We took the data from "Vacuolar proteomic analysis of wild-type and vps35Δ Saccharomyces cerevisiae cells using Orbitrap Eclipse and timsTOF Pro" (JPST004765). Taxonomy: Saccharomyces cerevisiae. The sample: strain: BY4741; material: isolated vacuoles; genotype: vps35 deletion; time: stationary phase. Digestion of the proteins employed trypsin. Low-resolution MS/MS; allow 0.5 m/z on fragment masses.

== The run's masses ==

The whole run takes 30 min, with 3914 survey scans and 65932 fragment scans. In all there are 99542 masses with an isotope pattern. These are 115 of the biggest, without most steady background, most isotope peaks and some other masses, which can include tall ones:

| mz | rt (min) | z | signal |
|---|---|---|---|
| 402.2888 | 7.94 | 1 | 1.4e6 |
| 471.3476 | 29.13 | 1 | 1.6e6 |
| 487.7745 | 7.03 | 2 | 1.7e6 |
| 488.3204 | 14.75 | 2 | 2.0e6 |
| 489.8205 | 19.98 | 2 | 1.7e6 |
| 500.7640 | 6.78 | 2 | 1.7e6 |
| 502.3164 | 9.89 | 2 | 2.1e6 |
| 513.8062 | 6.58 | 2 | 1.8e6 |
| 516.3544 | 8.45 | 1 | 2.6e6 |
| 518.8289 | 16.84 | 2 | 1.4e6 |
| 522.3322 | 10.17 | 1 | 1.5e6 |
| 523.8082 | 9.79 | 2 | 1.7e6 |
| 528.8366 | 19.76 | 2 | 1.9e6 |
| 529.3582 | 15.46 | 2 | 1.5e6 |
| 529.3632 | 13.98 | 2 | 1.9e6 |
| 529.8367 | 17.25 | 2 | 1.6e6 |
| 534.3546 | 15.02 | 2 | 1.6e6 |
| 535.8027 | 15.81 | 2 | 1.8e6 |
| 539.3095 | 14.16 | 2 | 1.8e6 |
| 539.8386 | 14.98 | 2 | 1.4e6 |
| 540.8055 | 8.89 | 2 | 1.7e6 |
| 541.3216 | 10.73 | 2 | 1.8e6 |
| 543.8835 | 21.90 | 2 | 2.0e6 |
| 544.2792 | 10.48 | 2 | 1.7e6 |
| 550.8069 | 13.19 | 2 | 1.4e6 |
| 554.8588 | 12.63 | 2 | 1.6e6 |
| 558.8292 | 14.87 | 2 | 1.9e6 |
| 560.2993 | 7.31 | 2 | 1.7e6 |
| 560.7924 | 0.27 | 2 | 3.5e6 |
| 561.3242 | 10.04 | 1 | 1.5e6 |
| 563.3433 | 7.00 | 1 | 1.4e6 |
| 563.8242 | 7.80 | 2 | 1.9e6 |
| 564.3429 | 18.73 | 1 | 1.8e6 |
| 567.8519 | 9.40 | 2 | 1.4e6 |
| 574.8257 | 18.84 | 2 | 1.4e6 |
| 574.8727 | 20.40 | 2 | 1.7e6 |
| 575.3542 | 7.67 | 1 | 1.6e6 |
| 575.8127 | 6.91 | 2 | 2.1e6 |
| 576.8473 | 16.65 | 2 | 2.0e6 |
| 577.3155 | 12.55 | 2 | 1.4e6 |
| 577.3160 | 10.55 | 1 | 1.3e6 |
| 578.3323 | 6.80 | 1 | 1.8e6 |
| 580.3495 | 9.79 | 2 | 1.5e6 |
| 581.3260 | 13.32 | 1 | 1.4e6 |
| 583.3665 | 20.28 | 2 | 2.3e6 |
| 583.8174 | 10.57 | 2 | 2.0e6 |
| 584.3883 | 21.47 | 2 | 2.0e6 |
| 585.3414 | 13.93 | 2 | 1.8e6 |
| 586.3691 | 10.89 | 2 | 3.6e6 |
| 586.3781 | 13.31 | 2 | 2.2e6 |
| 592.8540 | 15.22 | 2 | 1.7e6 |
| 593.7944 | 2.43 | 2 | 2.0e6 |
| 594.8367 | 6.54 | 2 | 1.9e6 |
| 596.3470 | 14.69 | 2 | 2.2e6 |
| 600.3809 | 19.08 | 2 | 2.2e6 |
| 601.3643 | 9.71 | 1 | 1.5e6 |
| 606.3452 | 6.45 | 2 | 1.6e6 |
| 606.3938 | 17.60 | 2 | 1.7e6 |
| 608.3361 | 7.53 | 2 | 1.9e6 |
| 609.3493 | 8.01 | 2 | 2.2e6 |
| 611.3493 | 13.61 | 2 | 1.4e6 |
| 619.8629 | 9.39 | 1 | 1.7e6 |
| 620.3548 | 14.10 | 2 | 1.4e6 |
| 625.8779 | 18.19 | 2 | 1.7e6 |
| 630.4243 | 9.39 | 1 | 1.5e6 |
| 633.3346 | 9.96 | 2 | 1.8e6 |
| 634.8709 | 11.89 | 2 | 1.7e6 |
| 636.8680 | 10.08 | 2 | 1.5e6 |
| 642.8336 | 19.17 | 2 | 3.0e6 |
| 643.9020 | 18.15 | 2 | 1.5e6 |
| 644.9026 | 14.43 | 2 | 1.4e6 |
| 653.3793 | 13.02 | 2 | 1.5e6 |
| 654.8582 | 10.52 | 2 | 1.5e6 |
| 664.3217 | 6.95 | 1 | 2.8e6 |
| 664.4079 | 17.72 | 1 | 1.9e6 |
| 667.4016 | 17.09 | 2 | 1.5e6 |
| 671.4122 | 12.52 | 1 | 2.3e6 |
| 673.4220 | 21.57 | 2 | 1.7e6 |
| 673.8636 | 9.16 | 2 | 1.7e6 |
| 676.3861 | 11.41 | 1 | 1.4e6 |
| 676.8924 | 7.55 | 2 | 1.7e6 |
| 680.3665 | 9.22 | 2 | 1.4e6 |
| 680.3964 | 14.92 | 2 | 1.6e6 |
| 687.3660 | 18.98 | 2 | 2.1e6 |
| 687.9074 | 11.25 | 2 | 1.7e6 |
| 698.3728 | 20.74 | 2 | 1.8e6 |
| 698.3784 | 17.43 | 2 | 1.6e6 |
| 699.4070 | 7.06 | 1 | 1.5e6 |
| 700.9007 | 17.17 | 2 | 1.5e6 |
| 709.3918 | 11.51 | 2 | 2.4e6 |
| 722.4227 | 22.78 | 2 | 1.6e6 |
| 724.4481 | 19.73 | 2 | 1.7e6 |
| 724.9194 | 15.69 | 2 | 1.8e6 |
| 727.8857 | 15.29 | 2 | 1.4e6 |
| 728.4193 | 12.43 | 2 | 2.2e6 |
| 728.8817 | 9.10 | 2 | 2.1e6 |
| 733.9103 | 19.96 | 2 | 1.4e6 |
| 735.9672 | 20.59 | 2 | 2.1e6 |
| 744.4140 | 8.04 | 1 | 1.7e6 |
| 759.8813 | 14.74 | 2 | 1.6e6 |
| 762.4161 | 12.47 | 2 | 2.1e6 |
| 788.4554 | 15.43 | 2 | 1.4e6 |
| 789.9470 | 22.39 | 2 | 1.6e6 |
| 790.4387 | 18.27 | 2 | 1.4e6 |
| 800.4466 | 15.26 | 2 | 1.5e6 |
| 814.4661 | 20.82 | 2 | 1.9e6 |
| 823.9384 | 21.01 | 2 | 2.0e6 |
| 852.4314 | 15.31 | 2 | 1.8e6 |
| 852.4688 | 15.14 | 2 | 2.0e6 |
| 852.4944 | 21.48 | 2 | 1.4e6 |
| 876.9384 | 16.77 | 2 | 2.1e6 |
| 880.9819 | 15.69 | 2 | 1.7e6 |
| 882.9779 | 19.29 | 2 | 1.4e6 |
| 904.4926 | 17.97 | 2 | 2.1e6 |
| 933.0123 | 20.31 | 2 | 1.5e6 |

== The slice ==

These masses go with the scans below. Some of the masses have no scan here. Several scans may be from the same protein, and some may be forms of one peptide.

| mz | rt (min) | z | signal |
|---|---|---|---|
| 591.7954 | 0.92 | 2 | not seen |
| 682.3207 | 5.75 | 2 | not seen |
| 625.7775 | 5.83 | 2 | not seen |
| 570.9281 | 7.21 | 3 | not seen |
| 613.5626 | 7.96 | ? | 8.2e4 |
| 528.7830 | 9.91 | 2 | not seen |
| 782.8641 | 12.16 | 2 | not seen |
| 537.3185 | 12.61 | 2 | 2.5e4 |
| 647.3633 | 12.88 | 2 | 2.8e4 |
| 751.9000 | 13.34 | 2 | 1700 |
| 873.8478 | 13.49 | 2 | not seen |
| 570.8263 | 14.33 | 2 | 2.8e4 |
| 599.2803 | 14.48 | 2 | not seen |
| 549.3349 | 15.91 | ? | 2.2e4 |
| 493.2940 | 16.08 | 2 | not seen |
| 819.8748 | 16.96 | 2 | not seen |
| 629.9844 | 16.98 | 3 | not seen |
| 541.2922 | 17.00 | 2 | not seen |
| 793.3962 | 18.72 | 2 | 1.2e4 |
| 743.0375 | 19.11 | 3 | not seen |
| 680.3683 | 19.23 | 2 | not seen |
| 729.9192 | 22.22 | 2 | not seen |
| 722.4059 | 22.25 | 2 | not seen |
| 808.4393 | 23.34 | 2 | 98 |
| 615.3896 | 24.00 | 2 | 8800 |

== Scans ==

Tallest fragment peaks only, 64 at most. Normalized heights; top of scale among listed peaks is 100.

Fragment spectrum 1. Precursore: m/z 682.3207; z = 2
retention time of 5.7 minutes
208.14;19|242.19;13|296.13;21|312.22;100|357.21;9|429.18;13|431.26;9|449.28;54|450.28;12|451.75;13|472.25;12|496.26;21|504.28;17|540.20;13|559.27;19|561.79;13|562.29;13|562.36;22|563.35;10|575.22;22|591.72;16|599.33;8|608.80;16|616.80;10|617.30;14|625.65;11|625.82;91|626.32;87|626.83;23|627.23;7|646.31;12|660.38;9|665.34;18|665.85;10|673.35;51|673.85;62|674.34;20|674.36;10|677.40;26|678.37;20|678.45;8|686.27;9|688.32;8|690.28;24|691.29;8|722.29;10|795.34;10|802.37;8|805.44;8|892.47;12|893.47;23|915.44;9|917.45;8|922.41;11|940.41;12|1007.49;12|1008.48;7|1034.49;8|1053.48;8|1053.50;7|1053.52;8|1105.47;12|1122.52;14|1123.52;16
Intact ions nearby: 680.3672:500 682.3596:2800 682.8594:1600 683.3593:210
What each peak is: 312.22 y2, 449.28 y3, 562.36 y4, 805.44 y6, 892.47 y7, 1007.49 y8, 504.28 y8²⁺, 1122.52 y9, 561.79 y9²⁺, 625.82 y10²⁺, 242.19 b2, 357.21 b3, 472.25 b4, 559.27 b5, 688.32 b6, 802.37 b7, 915.44 b8, 431.26 y3-H2O, 1105.47 y9-NH3, 1034.49 b9-H2O, 673.35 parent-H2O²⁺, 450.28 y3 iso1, 563.35 y4 iso1, 1008.48 y8 iso1
Candidates:
1) IQDDSENIHHR | very strong

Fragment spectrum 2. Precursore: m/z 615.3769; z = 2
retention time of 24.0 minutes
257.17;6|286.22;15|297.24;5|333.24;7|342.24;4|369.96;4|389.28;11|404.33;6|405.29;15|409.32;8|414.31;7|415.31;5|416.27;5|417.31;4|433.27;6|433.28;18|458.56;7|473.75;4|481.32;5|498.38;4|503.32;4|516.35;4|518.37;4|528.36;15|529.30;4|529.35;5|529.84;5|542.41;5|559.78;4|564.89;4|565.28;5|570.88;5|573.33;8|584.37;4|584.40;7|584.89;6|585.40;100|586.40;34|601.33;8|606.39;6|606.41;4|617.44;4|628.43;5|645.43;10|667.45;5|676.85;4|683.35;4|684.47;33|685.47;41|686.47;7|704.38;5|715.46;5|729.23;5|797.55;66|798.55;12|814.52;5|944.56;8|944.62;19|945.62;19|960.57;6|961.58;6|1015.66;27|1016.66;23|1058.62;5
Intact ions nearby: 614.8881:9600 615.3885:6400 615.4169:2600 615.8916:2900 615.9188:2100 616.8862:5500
What each peak is: 389.28 y3, 585.40 y5, 684.47 y6, 797.55 y7, 944.62 y8, 1015.66 y9, 564.89 y10²⁺, 286.22 b3, 433.28 b4, 645.43 b6, 667.45 y6-NH3, 528.36 b5-H2O, 405.29 a4, 518.37 a5, 617.44 a6, 529.30 b5-H2O iso1, 586.40 y5 iso1, 798.55 y7 iso1
Candidates:
1) TLAFLVPVIEK | very strong

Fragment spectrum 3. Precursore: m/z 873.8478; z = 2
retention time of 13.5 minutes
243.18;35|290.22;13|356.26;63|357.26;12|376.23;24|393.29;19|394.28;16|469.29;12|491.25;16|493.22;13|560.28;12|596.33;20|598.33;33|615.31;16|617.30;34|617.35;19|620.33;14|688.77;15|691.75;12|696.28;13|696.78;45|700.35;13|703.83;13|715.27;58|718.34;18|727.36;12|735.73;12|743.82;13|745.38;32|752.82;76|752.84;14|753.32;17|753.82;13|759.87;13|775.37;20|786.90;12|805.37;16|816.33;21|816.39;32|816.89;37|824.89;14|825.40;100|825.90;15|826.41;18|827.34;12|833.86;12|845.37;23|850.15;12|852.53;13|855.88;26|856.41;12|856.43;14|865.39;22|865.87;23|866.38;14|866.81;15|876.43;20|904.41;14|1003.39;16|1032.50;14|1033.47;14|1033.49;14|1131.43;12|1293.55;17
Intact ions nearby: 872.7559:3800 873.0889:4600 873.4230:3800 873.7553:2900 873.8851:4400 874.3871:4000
What each peak is: 376.23 y3, 491.25 y4, 715.27 y6, 816.39 y7, 1131.43 y10, 696.28 y12²⁺, 752.82 y13²⁺, 243.18 b2, 356.26 b3, 745.38 b6, 1032.50 b9, 560.28 y5-H3PO4, 617.30 y6-H3PO4, 718.34 y7-H3PO4, 775.37 y8-H3PO4, 904.41 y9-H3PO4, 1033.47 y10-H3PO4, 1293.55 y12-H3PO4, 703.83 y13-H3PO4²⁺, 469.29 b4-H2O, 598.33 b5-H2O, 727.36 b6-H2O, 856.43 b7-H2O, 824.89 parent-H3PO4²⁺, 357.26 b3 iso1
Candidates:
1) ELIMEEEGTGS(ph)DSNR | strong
2) ELIMEEEGTGSDS(ph)NR | very weak

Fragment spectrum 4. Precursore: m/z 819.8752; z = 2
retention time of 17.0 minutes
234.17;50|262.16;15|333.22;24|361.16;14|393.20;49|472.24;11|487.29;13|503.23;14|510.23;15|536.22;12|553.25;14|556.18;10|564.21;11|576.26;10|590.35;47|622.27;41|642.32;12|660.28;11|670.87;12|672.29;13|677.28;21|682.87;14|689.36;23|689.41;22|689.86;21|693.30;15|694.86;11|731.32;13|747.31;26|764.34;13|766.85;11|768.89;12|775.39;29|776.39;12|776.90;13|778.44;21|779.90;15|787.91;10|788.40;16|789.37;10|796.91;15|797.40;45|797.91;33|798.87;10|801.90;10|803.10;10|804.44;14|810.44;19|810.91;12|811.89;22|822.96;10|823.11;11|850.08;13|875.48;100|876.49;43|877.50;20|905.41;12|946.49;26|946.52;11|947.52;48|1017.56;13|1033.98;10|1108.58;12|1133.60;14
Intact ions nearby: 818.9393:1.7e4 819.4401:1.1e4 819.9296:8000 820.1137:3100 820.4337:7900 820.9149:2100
What each peak is: 333.22 y3, 503.23 y5, 590.35 y6, 689.41 y7, 804.44 y8, 875.48 y9, 946.49 y10, 1017.56 y11, 262.16 b2, 393.20 b3, 622.27 b5, 693.30 b6, 764.34 b7, 747.31 b7-NH3, 234.17 a2, 810.91 parent-H2O²⁺, 876.49 y9 iso1
Candidates:
1) NFMNDAAADVSAVDAK | very strong

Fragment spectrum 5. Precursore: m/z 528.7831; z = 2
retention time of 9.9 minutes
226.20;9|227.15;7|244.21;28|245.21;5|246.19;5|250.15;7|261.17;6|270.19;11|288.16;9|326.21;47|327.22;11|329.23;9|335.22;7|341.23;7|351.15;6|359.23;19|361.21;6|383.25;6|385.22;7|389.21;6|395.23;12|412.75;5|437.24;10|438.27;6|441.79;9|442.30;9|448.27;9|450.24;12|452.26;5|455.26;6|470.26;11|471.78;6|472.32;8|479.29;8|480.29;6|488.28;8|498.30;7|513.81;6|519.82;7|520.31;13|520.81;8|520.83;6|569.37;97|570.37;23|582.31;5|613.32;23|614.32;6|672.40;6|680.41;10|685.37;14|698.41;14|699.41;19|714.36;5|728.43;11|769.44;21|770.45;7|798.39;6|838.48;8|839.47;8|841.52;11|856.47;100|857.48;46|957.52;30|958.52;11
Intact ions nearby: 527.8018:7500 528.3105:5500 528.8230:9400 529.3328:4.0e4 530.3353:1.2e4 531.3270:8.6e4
What each peak is: 244.21 y2, 472.32 y4, 569.37 y5, 769.44 y7, 385.22 y7²⁺, 856.47 y8, 957.52 y9, 479.29 y9²⁺, 288.16 b3, 488.28 b5, 226.20 y2-H2O, 455.26 y4-NH3, 838.48 y8-H2O, 839.47 y8-NH3, 270.19 b3-H2O, 470.26 b5-H2O, 359.23 y3 or b4, 680.41 b7-H2O or y6-H2O, 698.41 y6 or b7, 519.82 parent-H2O²⁺, 570.37 y5 iso1, 770.45 y7 iso1, 857.48 y8 iso1, 958.52 y9 iso1
Candidates:
1) VTSAEPLDPK | very strong

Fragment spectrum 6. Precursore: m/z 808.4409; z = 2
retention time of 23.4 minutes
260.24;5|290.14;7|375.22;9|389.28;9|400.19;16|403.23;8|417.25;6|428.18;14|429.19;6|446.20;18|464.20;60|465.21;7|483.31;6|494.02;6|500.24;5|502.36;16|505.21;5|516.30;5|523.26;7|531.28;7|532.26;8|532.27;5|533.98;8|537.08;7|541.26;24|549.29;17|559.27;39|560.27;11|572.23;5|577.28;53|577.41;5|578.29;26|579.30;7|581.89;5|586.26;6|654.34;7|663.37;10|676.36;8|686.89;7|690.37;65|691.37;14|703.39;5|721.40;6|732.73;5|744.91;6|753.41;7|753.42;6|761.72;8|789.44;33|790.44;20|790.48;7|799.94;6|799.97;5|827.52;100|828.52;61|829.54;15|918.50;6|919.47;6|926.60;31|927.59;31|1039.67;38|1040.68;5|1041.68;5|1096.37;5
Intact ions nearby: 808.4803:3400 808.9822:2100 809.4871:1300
What each peak is: 260.24 y2, 389.28 y3, 502.36 y4, 827.52 y7, 926.60 y8, 1039.67 y9, 721.40 y13²⁺, 464.20 b5, 577.28 b6, 690.37 b7, 789.44 b8, 446.20 b5-H2O, 559.27 b6-H2O, 549.29 a6, 465.21 b5 iso1, 560.27 b6-H2O iso1, 691.37 b7 iso1, 790.44 b8 iso1, 828.52 y7 iso1, 1040.68 y9 iso1
Candidates:
1) SSSSDIIVPDLIELK | very strong

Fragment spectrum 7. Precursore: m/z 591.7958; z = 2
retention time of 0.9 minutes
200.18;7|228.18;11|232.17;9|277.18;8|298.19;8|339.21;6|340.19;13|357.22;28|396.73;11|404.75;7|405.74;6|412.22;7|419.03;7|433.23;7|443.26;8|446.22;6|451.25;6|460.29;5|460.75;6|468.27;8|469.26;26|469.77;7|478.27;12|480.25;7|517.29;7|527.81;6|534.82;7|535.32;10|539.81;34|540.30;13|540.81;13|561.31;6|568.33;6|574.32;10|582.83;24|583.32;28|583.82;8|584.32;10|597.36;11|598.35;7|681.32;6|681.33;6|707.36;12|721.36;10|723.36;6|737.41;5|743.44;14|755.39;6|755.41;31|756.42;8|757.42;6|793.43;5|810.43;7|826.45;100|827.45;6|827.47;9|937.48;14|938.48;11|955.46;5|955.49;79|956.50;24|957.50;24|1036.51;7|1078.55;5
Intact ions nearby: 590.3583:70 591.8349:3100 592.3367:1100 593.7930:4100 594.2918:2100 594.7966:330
What each peak is: 460.29 y4, 597.36 y5, 755.41 y7, 826.45 y8, 955.49 y9, 478.27 y9²⁺, 534.82 y10²⁺, 228.18 b2, 357.22 b3, 723.36 b7, 1036.51 b10, 443.26 y4-NH3, 681.33 y6-NH3, 737.41 y7-H2O, 937.48 y9-H2O, 469.26 y9-H2O²⁺, 339.21 b3-H2O, 340.19 b3-NH3, 468.27 b5-NH3, 568.33 b6-H2O, 200.18 a2, 582.83 parent-H2O²⁺, 756.42 y7 iso1, 827.45 y8 iso1, 956.50 y9 iso1
Candidates:
1) NLEAGTHANQK | very strong

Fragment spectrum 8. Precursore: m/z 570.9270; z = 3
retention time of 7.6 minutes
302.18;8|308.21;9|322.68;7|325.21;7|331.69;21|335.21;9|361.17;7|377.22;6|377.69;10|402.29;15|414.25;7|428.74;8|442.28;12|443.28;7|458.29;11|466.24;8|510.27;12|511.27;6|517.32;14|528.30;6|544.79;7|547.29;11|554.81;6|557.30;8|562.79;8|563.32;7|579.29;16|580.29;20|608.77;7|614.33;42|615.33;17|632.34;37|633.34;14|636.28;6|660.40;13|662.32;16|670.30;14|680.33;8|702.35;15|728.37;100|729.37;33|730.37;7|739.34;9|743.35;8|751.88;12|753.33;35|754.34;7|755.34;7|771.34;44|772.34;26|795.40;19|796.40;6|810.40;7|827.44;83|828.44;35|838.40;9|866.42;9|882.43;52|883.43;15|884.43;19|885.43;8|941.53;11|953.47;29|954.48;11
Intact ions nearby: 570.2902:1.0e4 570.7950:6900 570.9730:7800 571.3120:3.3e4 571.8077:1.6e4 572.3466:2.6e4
What each peak is: 442.28 y4, 557.30 y5, 614.33 y6, 728.37 y7, 827.44 y8, 414.25 y8²⁺, 702.35 y13²⁺, 751.88 y14²⁺, 308.21 b3, 510.27 b5, 670.30 b6, 771.34 b7, 884.43 b8, 810.40 y8-NH3, 377.22 b4-H2O, 753.33 b7-H2O, 866.42 b8-H2O, 615.33 y6 iso1, 729.37 y7 iso1, 754.34 b7-H2O iso1, 772.34 b7 iso1, 828.44 y8 iso1, 885.43 b8 iso1
Candidates:
1) AHVSDC(cam)TIVNGDHGTK | strong

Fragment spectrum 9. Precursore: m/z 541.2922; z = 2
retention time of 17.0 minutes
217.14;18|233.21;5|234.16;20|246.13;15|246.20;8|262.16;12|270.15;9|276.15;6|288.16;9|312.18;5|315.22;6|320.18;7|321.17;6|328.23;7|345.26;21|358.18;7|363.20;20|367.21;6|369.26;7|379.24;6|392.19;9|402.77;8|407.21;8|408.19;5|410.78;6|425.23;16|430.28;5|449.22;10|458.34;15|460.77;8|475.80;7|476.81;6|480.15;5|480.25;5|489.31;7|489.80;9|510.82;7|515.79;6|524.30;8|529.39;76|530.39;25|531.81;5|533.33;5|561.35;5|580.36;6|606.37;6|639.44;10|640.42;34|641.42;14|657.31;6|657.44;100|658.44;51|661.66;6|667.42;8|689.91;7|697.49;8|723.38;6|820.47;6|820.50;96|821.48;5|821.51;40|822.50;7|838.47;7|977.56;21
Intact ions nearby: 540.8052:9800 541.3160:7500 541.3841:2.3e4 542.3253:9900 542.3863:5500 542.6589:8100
What each peak is: 246.13 y2, 345.26 y3, 458.34 y4, 529.39 y5, 657.44 y6, 820.50 y7, 410.78 y7²⁺, 262.16 b2, 425.23 b3, 328.23 y3-NH3, 639.44 y6-H2O, 640.42 y6-NH3, 407.21 b3-H2O, 606.37 b5-H2O, 234.16 a2, 530.39 y5 iso1, 641.42 y6-NH3 iso1, 658.44 y6 iso1, 821.48 y7 iso1
Candidates:
1) NFYQALVAR | very strong

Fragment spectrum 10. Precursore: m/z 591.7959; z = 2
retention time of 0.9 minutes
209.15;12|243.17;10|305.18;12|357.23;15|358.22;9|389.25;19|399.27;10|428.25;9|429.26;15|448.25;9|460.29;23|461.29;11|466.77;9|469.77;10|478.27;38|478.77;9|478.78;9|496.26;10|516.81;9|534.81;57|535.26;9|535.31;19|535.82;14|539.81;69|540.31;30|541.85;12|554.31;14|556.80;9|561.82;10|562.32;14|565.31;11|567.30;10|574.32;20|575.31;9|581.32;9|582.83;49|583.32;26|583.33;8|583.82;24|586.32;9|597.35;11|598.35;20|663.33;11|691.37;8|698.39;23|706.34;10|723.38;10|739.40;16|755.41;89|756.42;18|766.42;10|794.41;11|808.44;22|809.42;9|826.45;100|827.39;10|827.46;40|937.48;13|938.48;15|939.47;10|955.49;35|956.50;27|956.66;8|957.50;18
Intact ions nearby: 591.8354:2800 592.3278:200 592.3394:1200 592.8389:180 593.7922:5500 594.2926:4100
Same precursor as scan 7 and at about the same time. Shared peaks include scan 7's b7, y4, y5, y7, y8, y9, y9²⁺ and y10²⁺.
What each peak is: 389.25 y3, 460.29 y4, 597.35 y5, 698.39 y6, 755.41 y7, 826.45 y8, 955.49 y9, 478.27 y9²⁺, 534.81 y10²⁺, 357.23 b3, 428.25 b4, 586.32 b6, 723.38 b7, 794.41 b8, 808.44 y8-H2O, 937.48 y9-H2O, 938.48 y9-NH3, 706.34 b7-NH3, 582.83 parent-H2O²⁺, 756.42 y7 iso1, 827.39 y8 iso1, 939.47 y9-NH3 iso1, 956.50 y9 iso1
Candidates:
1) NLEAGTHANQK | very strong

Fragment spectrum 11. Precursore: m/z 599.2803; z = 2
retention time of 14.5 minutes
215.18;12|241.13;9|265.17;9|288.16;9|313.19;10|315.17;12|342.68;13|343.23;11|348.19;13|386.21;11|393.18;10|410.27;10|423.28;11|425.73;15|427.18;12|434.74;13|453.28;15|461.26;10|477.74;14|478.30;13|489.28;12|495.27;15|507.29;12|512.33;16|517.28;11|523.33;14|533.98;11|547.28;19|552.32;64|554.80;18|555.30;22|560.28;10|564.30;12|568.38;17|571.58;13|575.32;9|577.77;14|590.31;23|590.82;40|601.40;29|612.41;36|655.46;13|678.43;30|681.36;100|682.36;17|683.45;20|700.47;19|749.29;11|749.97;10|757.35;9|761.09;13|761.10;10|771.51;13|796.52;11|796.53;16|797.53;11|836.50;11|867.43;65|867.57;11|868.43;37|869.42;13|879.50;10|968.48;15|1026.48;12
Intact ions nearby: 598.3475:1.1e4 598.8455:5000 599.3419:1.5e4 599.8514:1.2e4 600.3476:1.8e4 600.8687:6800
What each peak is: 423.28 y3, 552.32 y4, 681.36 y5, 867.43 y6, 968.48 y7, 517.28 b5, 313.19 b4-H2O, 757.35 b7-H2O, 590.31 parent-H2O²⁺, 682.36 y5 iso1
Candidates:
1) ATGTWEETFR | strong

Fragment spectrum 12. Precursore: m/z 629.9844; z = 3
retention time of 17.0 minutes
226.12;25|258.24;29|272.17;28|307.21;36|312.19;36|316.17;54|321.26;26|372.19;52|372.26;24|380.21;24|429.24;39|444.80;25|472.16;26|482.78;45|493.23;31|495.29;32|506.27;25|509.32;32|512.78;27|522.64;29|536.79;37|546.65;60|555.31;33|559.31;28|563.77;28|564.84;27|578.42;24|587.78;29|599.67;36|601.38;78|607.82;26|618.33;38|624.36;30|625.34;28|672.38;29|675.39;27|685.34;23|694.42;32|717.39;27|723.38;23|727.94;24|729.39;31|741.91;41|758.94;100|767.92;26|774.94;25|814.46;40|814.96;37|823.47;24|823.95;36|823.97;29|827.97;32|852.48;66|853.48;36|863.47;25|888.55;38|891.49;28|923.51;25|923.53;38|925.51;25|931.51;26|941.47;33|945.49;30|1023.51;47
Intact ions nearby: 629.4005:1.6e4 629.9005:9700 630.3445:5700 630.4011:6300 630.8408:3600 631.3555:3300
What each peak is: 888.55 y8, 444.80 y8²⁺, 509.32 y9²⁺, 601.38 y11²⁺, 694.42 y12²⁺, 758.94 y13²⁺, 372.19 b3, 258.24 y2-NH3, 226.12 b2-H2O, 624.36 parent-H2O³⁺
Candidates:
1) NEQEWAIEGISIENKK | strong

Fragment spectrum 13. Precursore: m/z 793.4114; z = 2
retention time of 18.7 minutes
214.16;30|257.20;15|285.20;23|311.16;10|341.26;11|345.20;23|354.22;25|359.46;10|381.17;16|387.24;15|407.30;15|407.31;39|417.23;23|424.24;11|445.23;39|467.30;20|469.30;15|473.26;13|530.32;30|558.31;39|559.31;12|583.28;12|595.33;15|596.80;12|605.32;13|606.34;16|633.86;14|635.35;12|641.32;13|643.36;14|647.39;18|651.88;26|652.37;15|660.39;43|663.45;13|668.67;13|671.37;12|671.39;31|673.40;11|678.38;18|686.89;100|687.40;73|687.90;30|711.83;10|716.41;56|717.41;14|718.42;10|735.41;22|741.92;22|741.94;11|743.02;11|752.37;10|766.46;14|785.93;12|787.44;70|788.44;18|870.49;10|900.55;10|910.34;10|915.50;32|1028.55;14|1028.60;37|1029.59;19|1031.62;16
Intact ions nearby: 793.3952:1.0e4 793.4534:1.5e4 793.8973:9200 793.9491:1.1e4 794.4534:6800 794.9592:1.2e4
What each peak is: 407.31 y3, 716.41 y6, 787.44 y7, 915.50 y8, 1028.60 y9, 686.89 y12²⁺, 214.16 b2, 285.20 b3, 445.23 b4, 558.31 b5, 671.39 b6, 870.49 b8, 257.20 a3, 417.23 a4, 530.32 a5, 643.36 a6, 559.31 b5 iso1, 717.41 y6 iso1, 788.44 y7 iso1, 1029.59 y9 iso1
Candidates:
1) NVAC(cam)IIQAGHDIFK | very strong

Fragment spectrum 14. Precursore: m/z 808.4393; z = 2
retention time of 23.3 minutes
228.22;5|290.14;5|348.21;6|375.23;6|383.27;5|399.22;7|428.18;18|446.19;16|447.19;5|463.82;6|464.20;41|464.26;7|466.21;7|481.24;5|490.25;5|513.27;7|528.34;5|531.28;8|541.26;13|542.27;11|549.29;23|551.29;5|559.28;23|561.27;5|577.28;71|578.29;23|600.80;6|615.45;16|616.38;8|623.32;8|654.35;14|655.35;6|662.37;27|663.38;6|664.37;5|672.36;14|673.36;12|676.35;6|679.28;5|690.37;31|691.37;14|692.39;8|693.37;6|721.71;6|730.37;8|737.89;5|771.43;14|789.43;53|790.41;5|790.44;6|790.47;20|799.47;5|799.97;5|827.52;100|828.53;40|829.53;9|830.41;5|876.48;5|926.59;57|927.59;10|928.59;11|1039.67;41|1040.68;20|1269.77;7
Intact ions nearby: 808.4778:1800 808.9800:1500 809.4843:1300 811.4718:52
The same precursor as scan 6 and at about the same time. Recurring here: that scan's b5, b6, b7, b8, y7, y8 and y9.
What each peak is: 615.45 y5, 730.37 y6, 827.52 y7, 926.59 y8, 463.82 y8²⁺, 1039.67 y9, 464.20 b5, 577.28 b6, 690.37 b7, 789.43 b8, 446.19 b5-H2O, 559.28 b6-H2O, 672.36 b7-H2O, 771.43 b8-H2O, 549.29 a6, 662.37 a7, 799.47 parent-H2O²⁺, 578.29 b6 iso1, 616.38 y5 iso1, 691.37 b7 iso1, 790.41 b8 iso1, 828.53 y7 iso1, 927.59 y8 iso1, 1040.68 y9 iso1
Candidates:
1) SSSSDIIVPDLIELK | very strong

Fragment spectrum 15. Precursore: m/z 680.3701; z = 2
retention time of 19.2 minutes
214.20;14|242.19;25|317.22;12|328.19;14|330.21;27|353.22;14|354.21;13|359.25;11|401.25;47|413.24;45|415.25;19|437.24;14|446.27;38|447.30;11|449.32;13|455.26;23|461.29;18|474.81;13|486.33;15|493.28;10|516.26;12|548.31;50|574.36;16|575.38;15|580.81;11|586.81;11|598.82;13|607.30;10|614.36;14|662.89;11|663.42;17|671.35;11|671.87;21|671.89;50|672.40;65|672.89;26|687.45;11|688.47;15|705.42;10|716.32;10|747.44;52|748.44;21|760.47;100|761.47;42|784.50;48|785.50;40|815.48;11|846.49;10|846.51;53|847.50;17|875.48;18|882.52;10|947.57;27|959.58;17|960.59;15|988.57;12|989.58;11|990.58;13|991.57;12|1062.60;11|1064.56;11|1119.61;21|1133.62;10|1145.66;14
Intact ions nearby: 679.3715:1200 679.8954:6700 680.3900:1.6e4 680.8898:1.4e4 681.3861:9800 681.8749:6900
What each peak is: 359.25 y3, 446.27 y4, 747.44 y7, 846.51 y8, 959.58 y9, 1145.66 y11, 330.21 b3, 401.25 b4, 486.33 a5, 671.35 parent-H2O²⁺, 447.30 y4 iso1, 748.44 y7 iso1, 847.50 y8 iso1
Candidates:
1) TLDAIVSTLSPSR | very weak

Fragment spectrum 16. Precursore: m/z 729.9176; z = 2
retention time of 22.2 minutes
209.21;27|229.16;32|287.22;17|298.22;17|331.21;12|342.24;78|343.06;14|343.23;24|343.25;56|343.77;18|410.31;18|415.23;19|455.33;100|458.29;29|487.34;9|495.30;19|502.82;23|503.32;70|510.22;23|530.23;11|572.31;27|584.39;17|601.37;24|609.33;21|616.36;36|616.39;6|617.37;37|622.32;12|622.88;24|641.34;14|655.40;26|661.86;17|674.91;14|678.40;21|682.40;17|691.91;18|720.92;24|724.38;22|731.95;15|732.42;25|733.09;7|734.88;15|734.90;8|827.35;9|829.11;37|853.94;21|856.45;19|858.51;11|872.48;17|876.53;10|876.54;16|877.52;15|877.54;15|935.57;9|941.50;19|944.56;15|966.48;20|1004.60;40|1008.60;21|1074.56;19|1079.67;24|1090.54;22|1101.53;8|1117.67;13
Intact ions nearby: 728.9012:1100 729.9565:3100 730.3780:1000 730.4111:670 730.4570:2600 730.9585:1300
What each peak is: 487.34 y4, 616.36 y5, 876.54 y7, 1004.60 y8, 502.82 y8²⁺, 1117.67 y9, 229.16 b2, 342.24 b3, 455.33 b4, 858.51 y7-H2O, 944.56 a8, 720.92 parent-H2O²⁺
Candidates:
1) DILIQFLEPSKR | very strong

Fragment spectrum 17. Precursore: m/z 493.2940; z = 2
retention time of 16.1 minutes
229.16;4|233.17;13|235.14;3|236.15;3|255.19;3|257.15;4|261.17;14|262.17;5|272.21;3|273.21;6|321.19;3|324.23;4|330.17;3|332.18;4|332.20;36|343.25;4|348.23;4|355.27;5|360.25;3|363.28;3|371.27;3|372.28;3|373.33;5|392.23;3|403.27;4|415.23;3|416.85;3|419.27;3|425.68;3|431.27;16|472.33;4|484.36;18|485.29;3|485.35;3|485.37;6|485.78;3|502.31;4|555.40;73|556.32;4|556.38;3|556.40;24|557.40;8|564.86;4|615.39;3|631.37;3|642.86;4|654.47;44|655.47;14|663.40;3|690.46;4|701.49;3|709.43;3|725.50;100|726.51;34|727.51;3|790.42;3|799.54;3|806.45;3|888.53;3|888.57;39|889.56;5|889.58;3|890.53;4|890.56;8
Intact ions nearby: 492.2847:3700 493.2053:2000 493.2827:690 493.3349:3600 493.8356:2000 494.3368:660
What each peak is: 272.21 y2, 371.27 y3, 555.40 y5, 654.47 y6, 725.50 y7, 888.57 y8, 261.17 b2, 332.20 b3, 431.27 b4, 502.31 b5, 615.39 b6, 255.19 y2-NH3, 233.17 a2, 403.27 a4, 556.32 y5 iso1, 655.47 y6 iso1, 726.51 y7 iso1, 889.56 y8 iso1
Candidates:
1) PYAVALVPR | very strong

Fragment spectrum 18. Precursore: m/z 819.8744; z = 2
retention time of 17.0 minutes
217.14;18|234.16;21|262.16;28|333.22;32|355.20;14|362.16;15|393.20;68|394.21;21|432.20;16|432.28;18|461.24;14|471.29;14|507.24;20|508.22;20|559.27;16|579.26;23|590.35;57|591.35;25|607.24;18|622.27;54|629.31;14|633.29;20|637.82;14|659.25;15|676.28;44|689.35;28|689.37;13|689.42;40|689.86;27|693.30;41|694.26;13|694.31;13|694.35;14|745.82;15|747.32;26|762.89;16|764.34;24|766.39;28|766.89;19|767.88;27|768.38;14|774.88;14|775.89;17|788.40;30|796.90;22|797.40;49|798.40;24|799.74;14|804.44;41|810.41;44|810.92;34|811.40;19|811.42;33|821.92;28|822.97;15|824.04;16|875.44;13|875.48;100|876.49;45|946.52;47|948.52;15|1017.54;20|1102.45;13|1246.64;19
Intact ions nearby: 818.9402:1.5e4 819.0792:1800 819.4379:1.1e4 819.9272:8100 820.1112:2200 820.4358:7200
Same precursor as scan 4 and at about the same time. Recurring here: scan 4's b7, y3, y6, y7, y8, y9, y10 and y11.
What each peak is: 333.22 y3, 432.28 y4, 590.35 y6, 689.42 y7, 804.44 y8, 875.48 y9, 946.52 y10, 1017.54 y11, 1246.64 y13, 762.89 y15²⁺, 262.16 b2, 393.20 b3, 507.24 b4, 622.27 b5, 693.30 b6, 764.34 b7, 676.28 b6-NH3, 747.32 b7-NH3, 234.16 a2, 810.41 parent-H2O²⁺, 394.21 b3 iso1, 591.35 y6 iso1, 694.26 b6 iso1, 876.49 y9 iso1
Candidates:
1) NFMNDAAADVSAVDAK | very strong

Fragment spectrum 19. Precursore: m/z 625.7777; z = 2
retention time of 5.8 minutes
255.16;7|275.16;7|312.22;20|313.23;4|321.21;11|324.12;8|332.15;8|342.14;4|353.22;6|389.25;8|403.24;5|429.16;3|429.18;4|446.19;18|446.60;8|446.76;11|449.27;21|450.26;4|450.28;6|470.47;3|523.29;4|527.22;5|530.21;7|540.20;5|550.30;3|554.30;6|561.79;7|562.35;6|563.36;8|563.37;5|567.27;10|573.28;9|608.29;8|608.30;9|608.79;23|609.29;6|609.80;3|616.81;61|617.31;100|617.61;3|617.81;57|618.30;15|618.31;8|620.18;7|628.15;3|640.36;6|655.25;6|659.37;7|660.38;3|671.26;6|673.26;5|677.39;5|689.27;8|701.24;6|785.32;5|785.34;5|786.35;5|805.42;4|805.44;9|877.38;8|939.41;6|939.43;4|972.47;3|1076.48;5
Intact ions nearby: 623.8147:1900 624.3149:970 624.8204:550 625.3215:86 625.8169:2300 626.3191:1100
Relative to scan 1, the neutral mass is about 113.09 Da lighter. The peaks in common include that scan's y2, y3, y4, y6 and y9²⁺. Shifted by that mass: scan 1's b5 to 446.19 (b4 here), b7 to 689.27 (b6 here).
What each peak is: 312.22 y2, 449.27 y3, 562.35 y4, 805.44 y6, 403.24 y6²⁺, 446.76 y7²⁺, 561.79 y9²⁺, 446.19 b4, 689.27 b6, 939.41 b8, 1076.48 b9, 659.37 y5-NH3, 342.14 b3-NH3, 429.18 b4-NH3, 671.26 b6-H2O, 785.34 b7-NH3, 616.81 parent-H2O²⁺, 450.26 y3 iso1, 660.38 y5-NH3 iso1
Candidates:
1) QDDSENIHHR | very strong

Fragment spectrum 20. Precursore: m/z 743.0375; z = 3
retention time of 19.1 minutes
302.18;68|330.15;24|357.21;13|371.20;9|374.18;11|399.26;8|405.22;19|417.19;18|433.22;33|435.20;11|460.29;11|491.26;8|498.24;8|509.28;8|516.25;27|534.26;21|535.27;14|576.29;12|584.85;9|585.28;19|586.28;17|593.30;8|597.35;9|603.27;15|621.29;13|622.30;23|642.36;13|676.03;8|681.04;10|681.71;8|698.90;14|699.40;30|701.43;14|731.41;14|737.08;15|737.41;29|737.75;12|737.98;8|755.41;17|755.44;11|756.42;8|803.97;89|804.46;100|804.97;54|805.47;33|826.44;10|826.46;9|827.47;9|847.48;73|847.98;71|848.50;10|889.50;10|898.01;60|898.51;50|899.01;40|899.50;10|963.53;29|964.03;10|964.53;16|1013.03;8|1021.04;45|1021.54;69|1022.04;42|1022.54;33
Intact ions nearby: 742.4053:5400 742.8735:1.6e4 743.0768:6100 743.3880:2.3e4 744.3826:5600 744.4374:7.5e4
Against scan 10, this peptide measures about 1044.51 Da heavier. Recurring here: scan 10's y4, y5, y7 and y8.
What each peak is: 460.29 y4, 597.35 y5, 755.41 y7, 826.44 y8, 357.21 y10³⁺, 642.36 y12²⁺, 698.90 y13²⁺, 803.97 y15²⁺, 847.48 y16²⁺, 898.01 y17²⁺, 963.53 y18²⁺, 1021.04 y19²⁺, 302.18 b3, 433.22 b4, 534.26 b5, 621.29 b6, 701.43 b13²⁺, 371.20 y3-H2O, 516.25 b5-H2O, 603.27 b6-H2O
Candidates:
1) SVDMTSPLLTNLEAGTHANQK | very strong

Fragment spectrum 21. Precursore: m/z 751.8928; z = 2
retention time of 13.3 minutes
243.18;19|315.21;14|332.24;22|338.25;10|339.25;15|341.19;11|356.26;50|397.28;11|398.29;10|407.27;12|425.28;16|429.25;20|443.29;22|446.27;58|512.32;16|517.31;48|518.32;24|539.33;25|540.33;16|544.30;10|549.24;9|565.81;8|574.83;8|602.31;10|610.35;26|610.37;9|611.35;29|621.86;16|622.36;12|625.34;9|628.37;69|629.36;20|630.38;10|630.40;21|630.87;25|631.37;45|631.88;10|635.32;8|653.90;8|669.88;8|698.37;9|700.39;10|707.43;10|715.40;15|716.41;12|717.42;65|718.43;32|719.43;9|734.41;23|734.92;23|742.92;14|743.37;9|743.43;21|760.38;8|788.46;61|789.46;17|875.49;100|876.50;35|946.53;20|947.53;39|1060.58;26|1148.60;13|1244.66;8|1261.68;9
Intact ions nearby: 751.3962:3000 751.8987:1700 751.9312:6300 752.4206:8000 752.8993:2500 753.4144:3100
What each peak is: 332.24 y3, 446.27 y4, 517.31 y5, 630.40 y6, 717.42 y7, 788.46 y8, 875.49 y9, 946.53 y10, 1060.58 y11, 630.87 y13²⁺, 243.18 b2, 356.26 b3, 443.29 b4, 628.37 b6, 715.40 b7, 315.21 y3-NH3, 700.39 y7-NH3, 338.25 b3-H2O, 425.28 b4-H2O, 539.33 b5-H2O, 610.35 b6-H2O, 611.35 b6-NH3, 698.37 b7-NH3, 429.25 y4-NH3 or y9-H2O²⁺, 742.92 parent-H2O²⁺, 629.36 b6 iso1, 718.43 y7 iso1, 789.46 y8 iso1, 876.50 y9 iso1
Candidates:
1) EILSNASASLANNAK | very strong

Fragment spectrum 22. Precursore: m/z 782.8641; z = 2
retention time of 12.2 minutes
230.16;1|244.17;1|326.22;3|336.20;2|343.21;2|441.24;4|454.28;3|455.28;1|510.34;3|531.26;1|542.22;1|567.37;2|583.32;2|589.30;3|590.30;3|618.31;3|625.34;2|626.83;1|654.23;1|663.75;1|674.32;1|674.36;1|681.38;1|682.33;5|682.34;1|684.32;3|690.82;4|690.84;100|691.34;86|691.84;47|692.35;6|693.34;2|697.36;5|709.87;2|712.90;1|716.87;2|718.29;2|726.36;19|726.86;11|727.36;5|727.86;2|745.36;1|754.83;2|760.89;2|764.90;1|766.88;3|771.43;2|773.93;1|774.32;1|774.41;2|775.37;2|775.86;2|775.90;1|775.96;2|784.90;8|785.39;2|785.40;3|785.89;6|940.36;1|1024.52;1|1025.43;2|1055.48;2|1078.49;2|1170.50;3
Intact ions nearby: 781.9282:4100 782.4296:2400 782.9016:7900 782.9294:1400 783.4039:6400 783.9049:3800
What each peak is: 454.28 y4, 583.32 y5, 697.36 y6, 1170.50 y10, 690.84 y12²⁺, 726.36 y13²⁺, 510.34 b5
Candidates:
1) IAPIDDNENELHGQ | strong

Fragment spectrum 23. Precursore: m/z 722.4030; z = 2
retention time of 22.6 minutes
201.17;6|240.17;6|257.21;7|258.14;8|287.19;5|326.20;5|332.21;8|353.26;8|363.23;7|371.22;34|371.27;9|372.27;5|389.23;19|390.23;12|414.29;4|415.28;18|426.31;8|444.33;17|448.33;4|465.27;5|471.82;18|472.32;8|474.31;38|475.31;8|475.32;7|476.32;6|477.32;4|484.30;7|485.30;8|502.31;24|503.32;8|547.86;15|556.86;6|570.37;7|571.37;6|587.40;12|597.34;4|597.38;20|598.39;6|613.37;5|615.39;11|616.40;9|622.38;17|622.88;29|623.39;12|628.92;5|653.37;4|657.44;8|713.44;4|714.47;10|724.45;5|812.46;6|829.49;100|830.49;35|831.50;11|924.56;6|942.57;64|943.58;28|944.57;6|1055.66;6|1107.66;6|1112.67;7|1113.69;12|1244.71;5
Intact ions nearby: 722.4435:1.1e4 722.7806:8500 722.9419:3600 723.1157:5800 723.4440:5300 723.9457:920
What each peak is: 444.33 y4, 657.44 y6, 714.47 y7, 829.49 y8, 415.28 y8²⁺, 942.57 y9, 471.82 y9²⁺, 1055.66 y10, 1112.67 y11, 556.86 y11²⁺, 622.38 y12²⁺, 201.17 b2, 332.21 b3, 389.23 b4, 502.31 b5, 615.39 b6, 426.31 y4-H2O, 812.46 y8-NH3, 924.56 y9-H2O, 371.22 b4-H2O, 484.30 b5-H2O, 485.30 b5-NH3, 597.38 b6-H2O, 474.31 a5, 587.40 a6, 503.32 b5 iso1, 830.49 y8 iso1, 943.58 y9 iso1
Candidates:
1) SLMGLLN(deam)GNVGVIR | very strong

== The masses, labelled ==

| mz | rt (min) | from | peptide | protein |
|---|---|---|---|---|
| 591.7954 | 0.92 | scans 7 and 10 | NLEAGTHANQK | YML018C |
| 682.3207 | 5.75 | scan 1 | IQDDSENIHHR | YCR023C |
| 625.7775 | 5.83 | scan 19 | QDDSENIHHR | YCR023C |
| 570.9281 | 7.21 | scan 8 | AHVSDC(cam)TIVNGDHGTK | YPT35 |
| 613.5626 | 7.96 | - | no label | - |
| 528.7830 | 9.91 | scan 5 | VTSAEPLDPK | ATP5 |
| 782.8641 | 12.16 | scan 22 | IAPIDDNENELHGQ | YCR023C |
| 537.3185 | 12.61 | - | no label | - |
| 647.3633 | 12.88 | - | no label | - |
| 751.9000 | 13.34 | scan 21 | EILSNASASLANNAK | GRX4 |
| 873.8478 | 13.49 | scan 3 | ELIMEEEGTGS(ph)DSNR (site uncertain) | YML018C |
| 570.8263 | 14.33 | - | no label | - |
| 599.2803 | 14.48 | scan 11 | ATGTWEETFR | FAA2 |
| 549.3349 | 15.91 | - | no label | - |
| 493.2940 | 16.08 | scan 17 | PYAVALVPR | FAA2 |
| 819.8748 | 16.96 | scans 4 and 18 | NFMNDAAADVSAVDAK | NUP188 |
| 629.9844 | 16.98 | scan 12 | NEQEWAIEGISIENKK | MNN10 |
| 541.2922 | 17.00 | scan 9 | NFYQALVAR | YCR023C |
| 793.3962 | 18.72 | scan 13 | NVAC(cam)IIQAGHDIFK | SPT5 |
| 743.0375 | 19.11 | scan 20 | SVDMTSPLLTNLEAGTHANQK | YML018C |
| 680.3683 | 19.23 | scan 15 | TLDAIVSTLSPSR (only a guess) | HCA4 (or a close relative), if the peptide is right |
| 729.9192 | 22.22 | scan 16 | DILIQFLEPSKR | YPT35 |
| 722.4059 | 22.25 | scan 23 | SLMGLLN(deam)GNVGVIR | YCR023C |
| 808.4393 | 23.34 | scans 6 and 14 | SSSSDIIVPDLIELK | NUP188 |
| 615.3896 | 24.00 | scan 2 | TLAFLVPVIEK | HCA4 (or a close relative) |

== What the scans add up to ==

- Scans 1, 9, 19, 22 and 23: 5 peptides of Major facilitator superfamily domain-containing protein YCR023C (YCR023C, P25351). These scans cover residues 111-133, 259-269 and 565-578 of its 611 residues.
- Scans 3, 7, 10 and 20: 3 peptides of Uncharacterized vacuolar membrane protein YML018C (YML018C, Q03730). These scans cover residues 83-118 of its 393 residues.
- Scans 4, 6, 14 and 18: 2 peptides of Nucleoporin NUP188 (NUP188, P52593). These scans cover residues 20-35 and 486-500 of its 1655 residues.
- Scans 8 and 16: 2 peptides of Endosomal/vacuolar adapter protein YPT35 (YPT35, P38815). These scans cover residues 76-91 and 201-212 of its 214 residues.
- Scans 11 and 17: 2 peptides of Long-chain-fatty-acid--CoA ligase 2 (FAA2, P39518). These scans cover residues 120-129 and 386-394 of its 744 residues.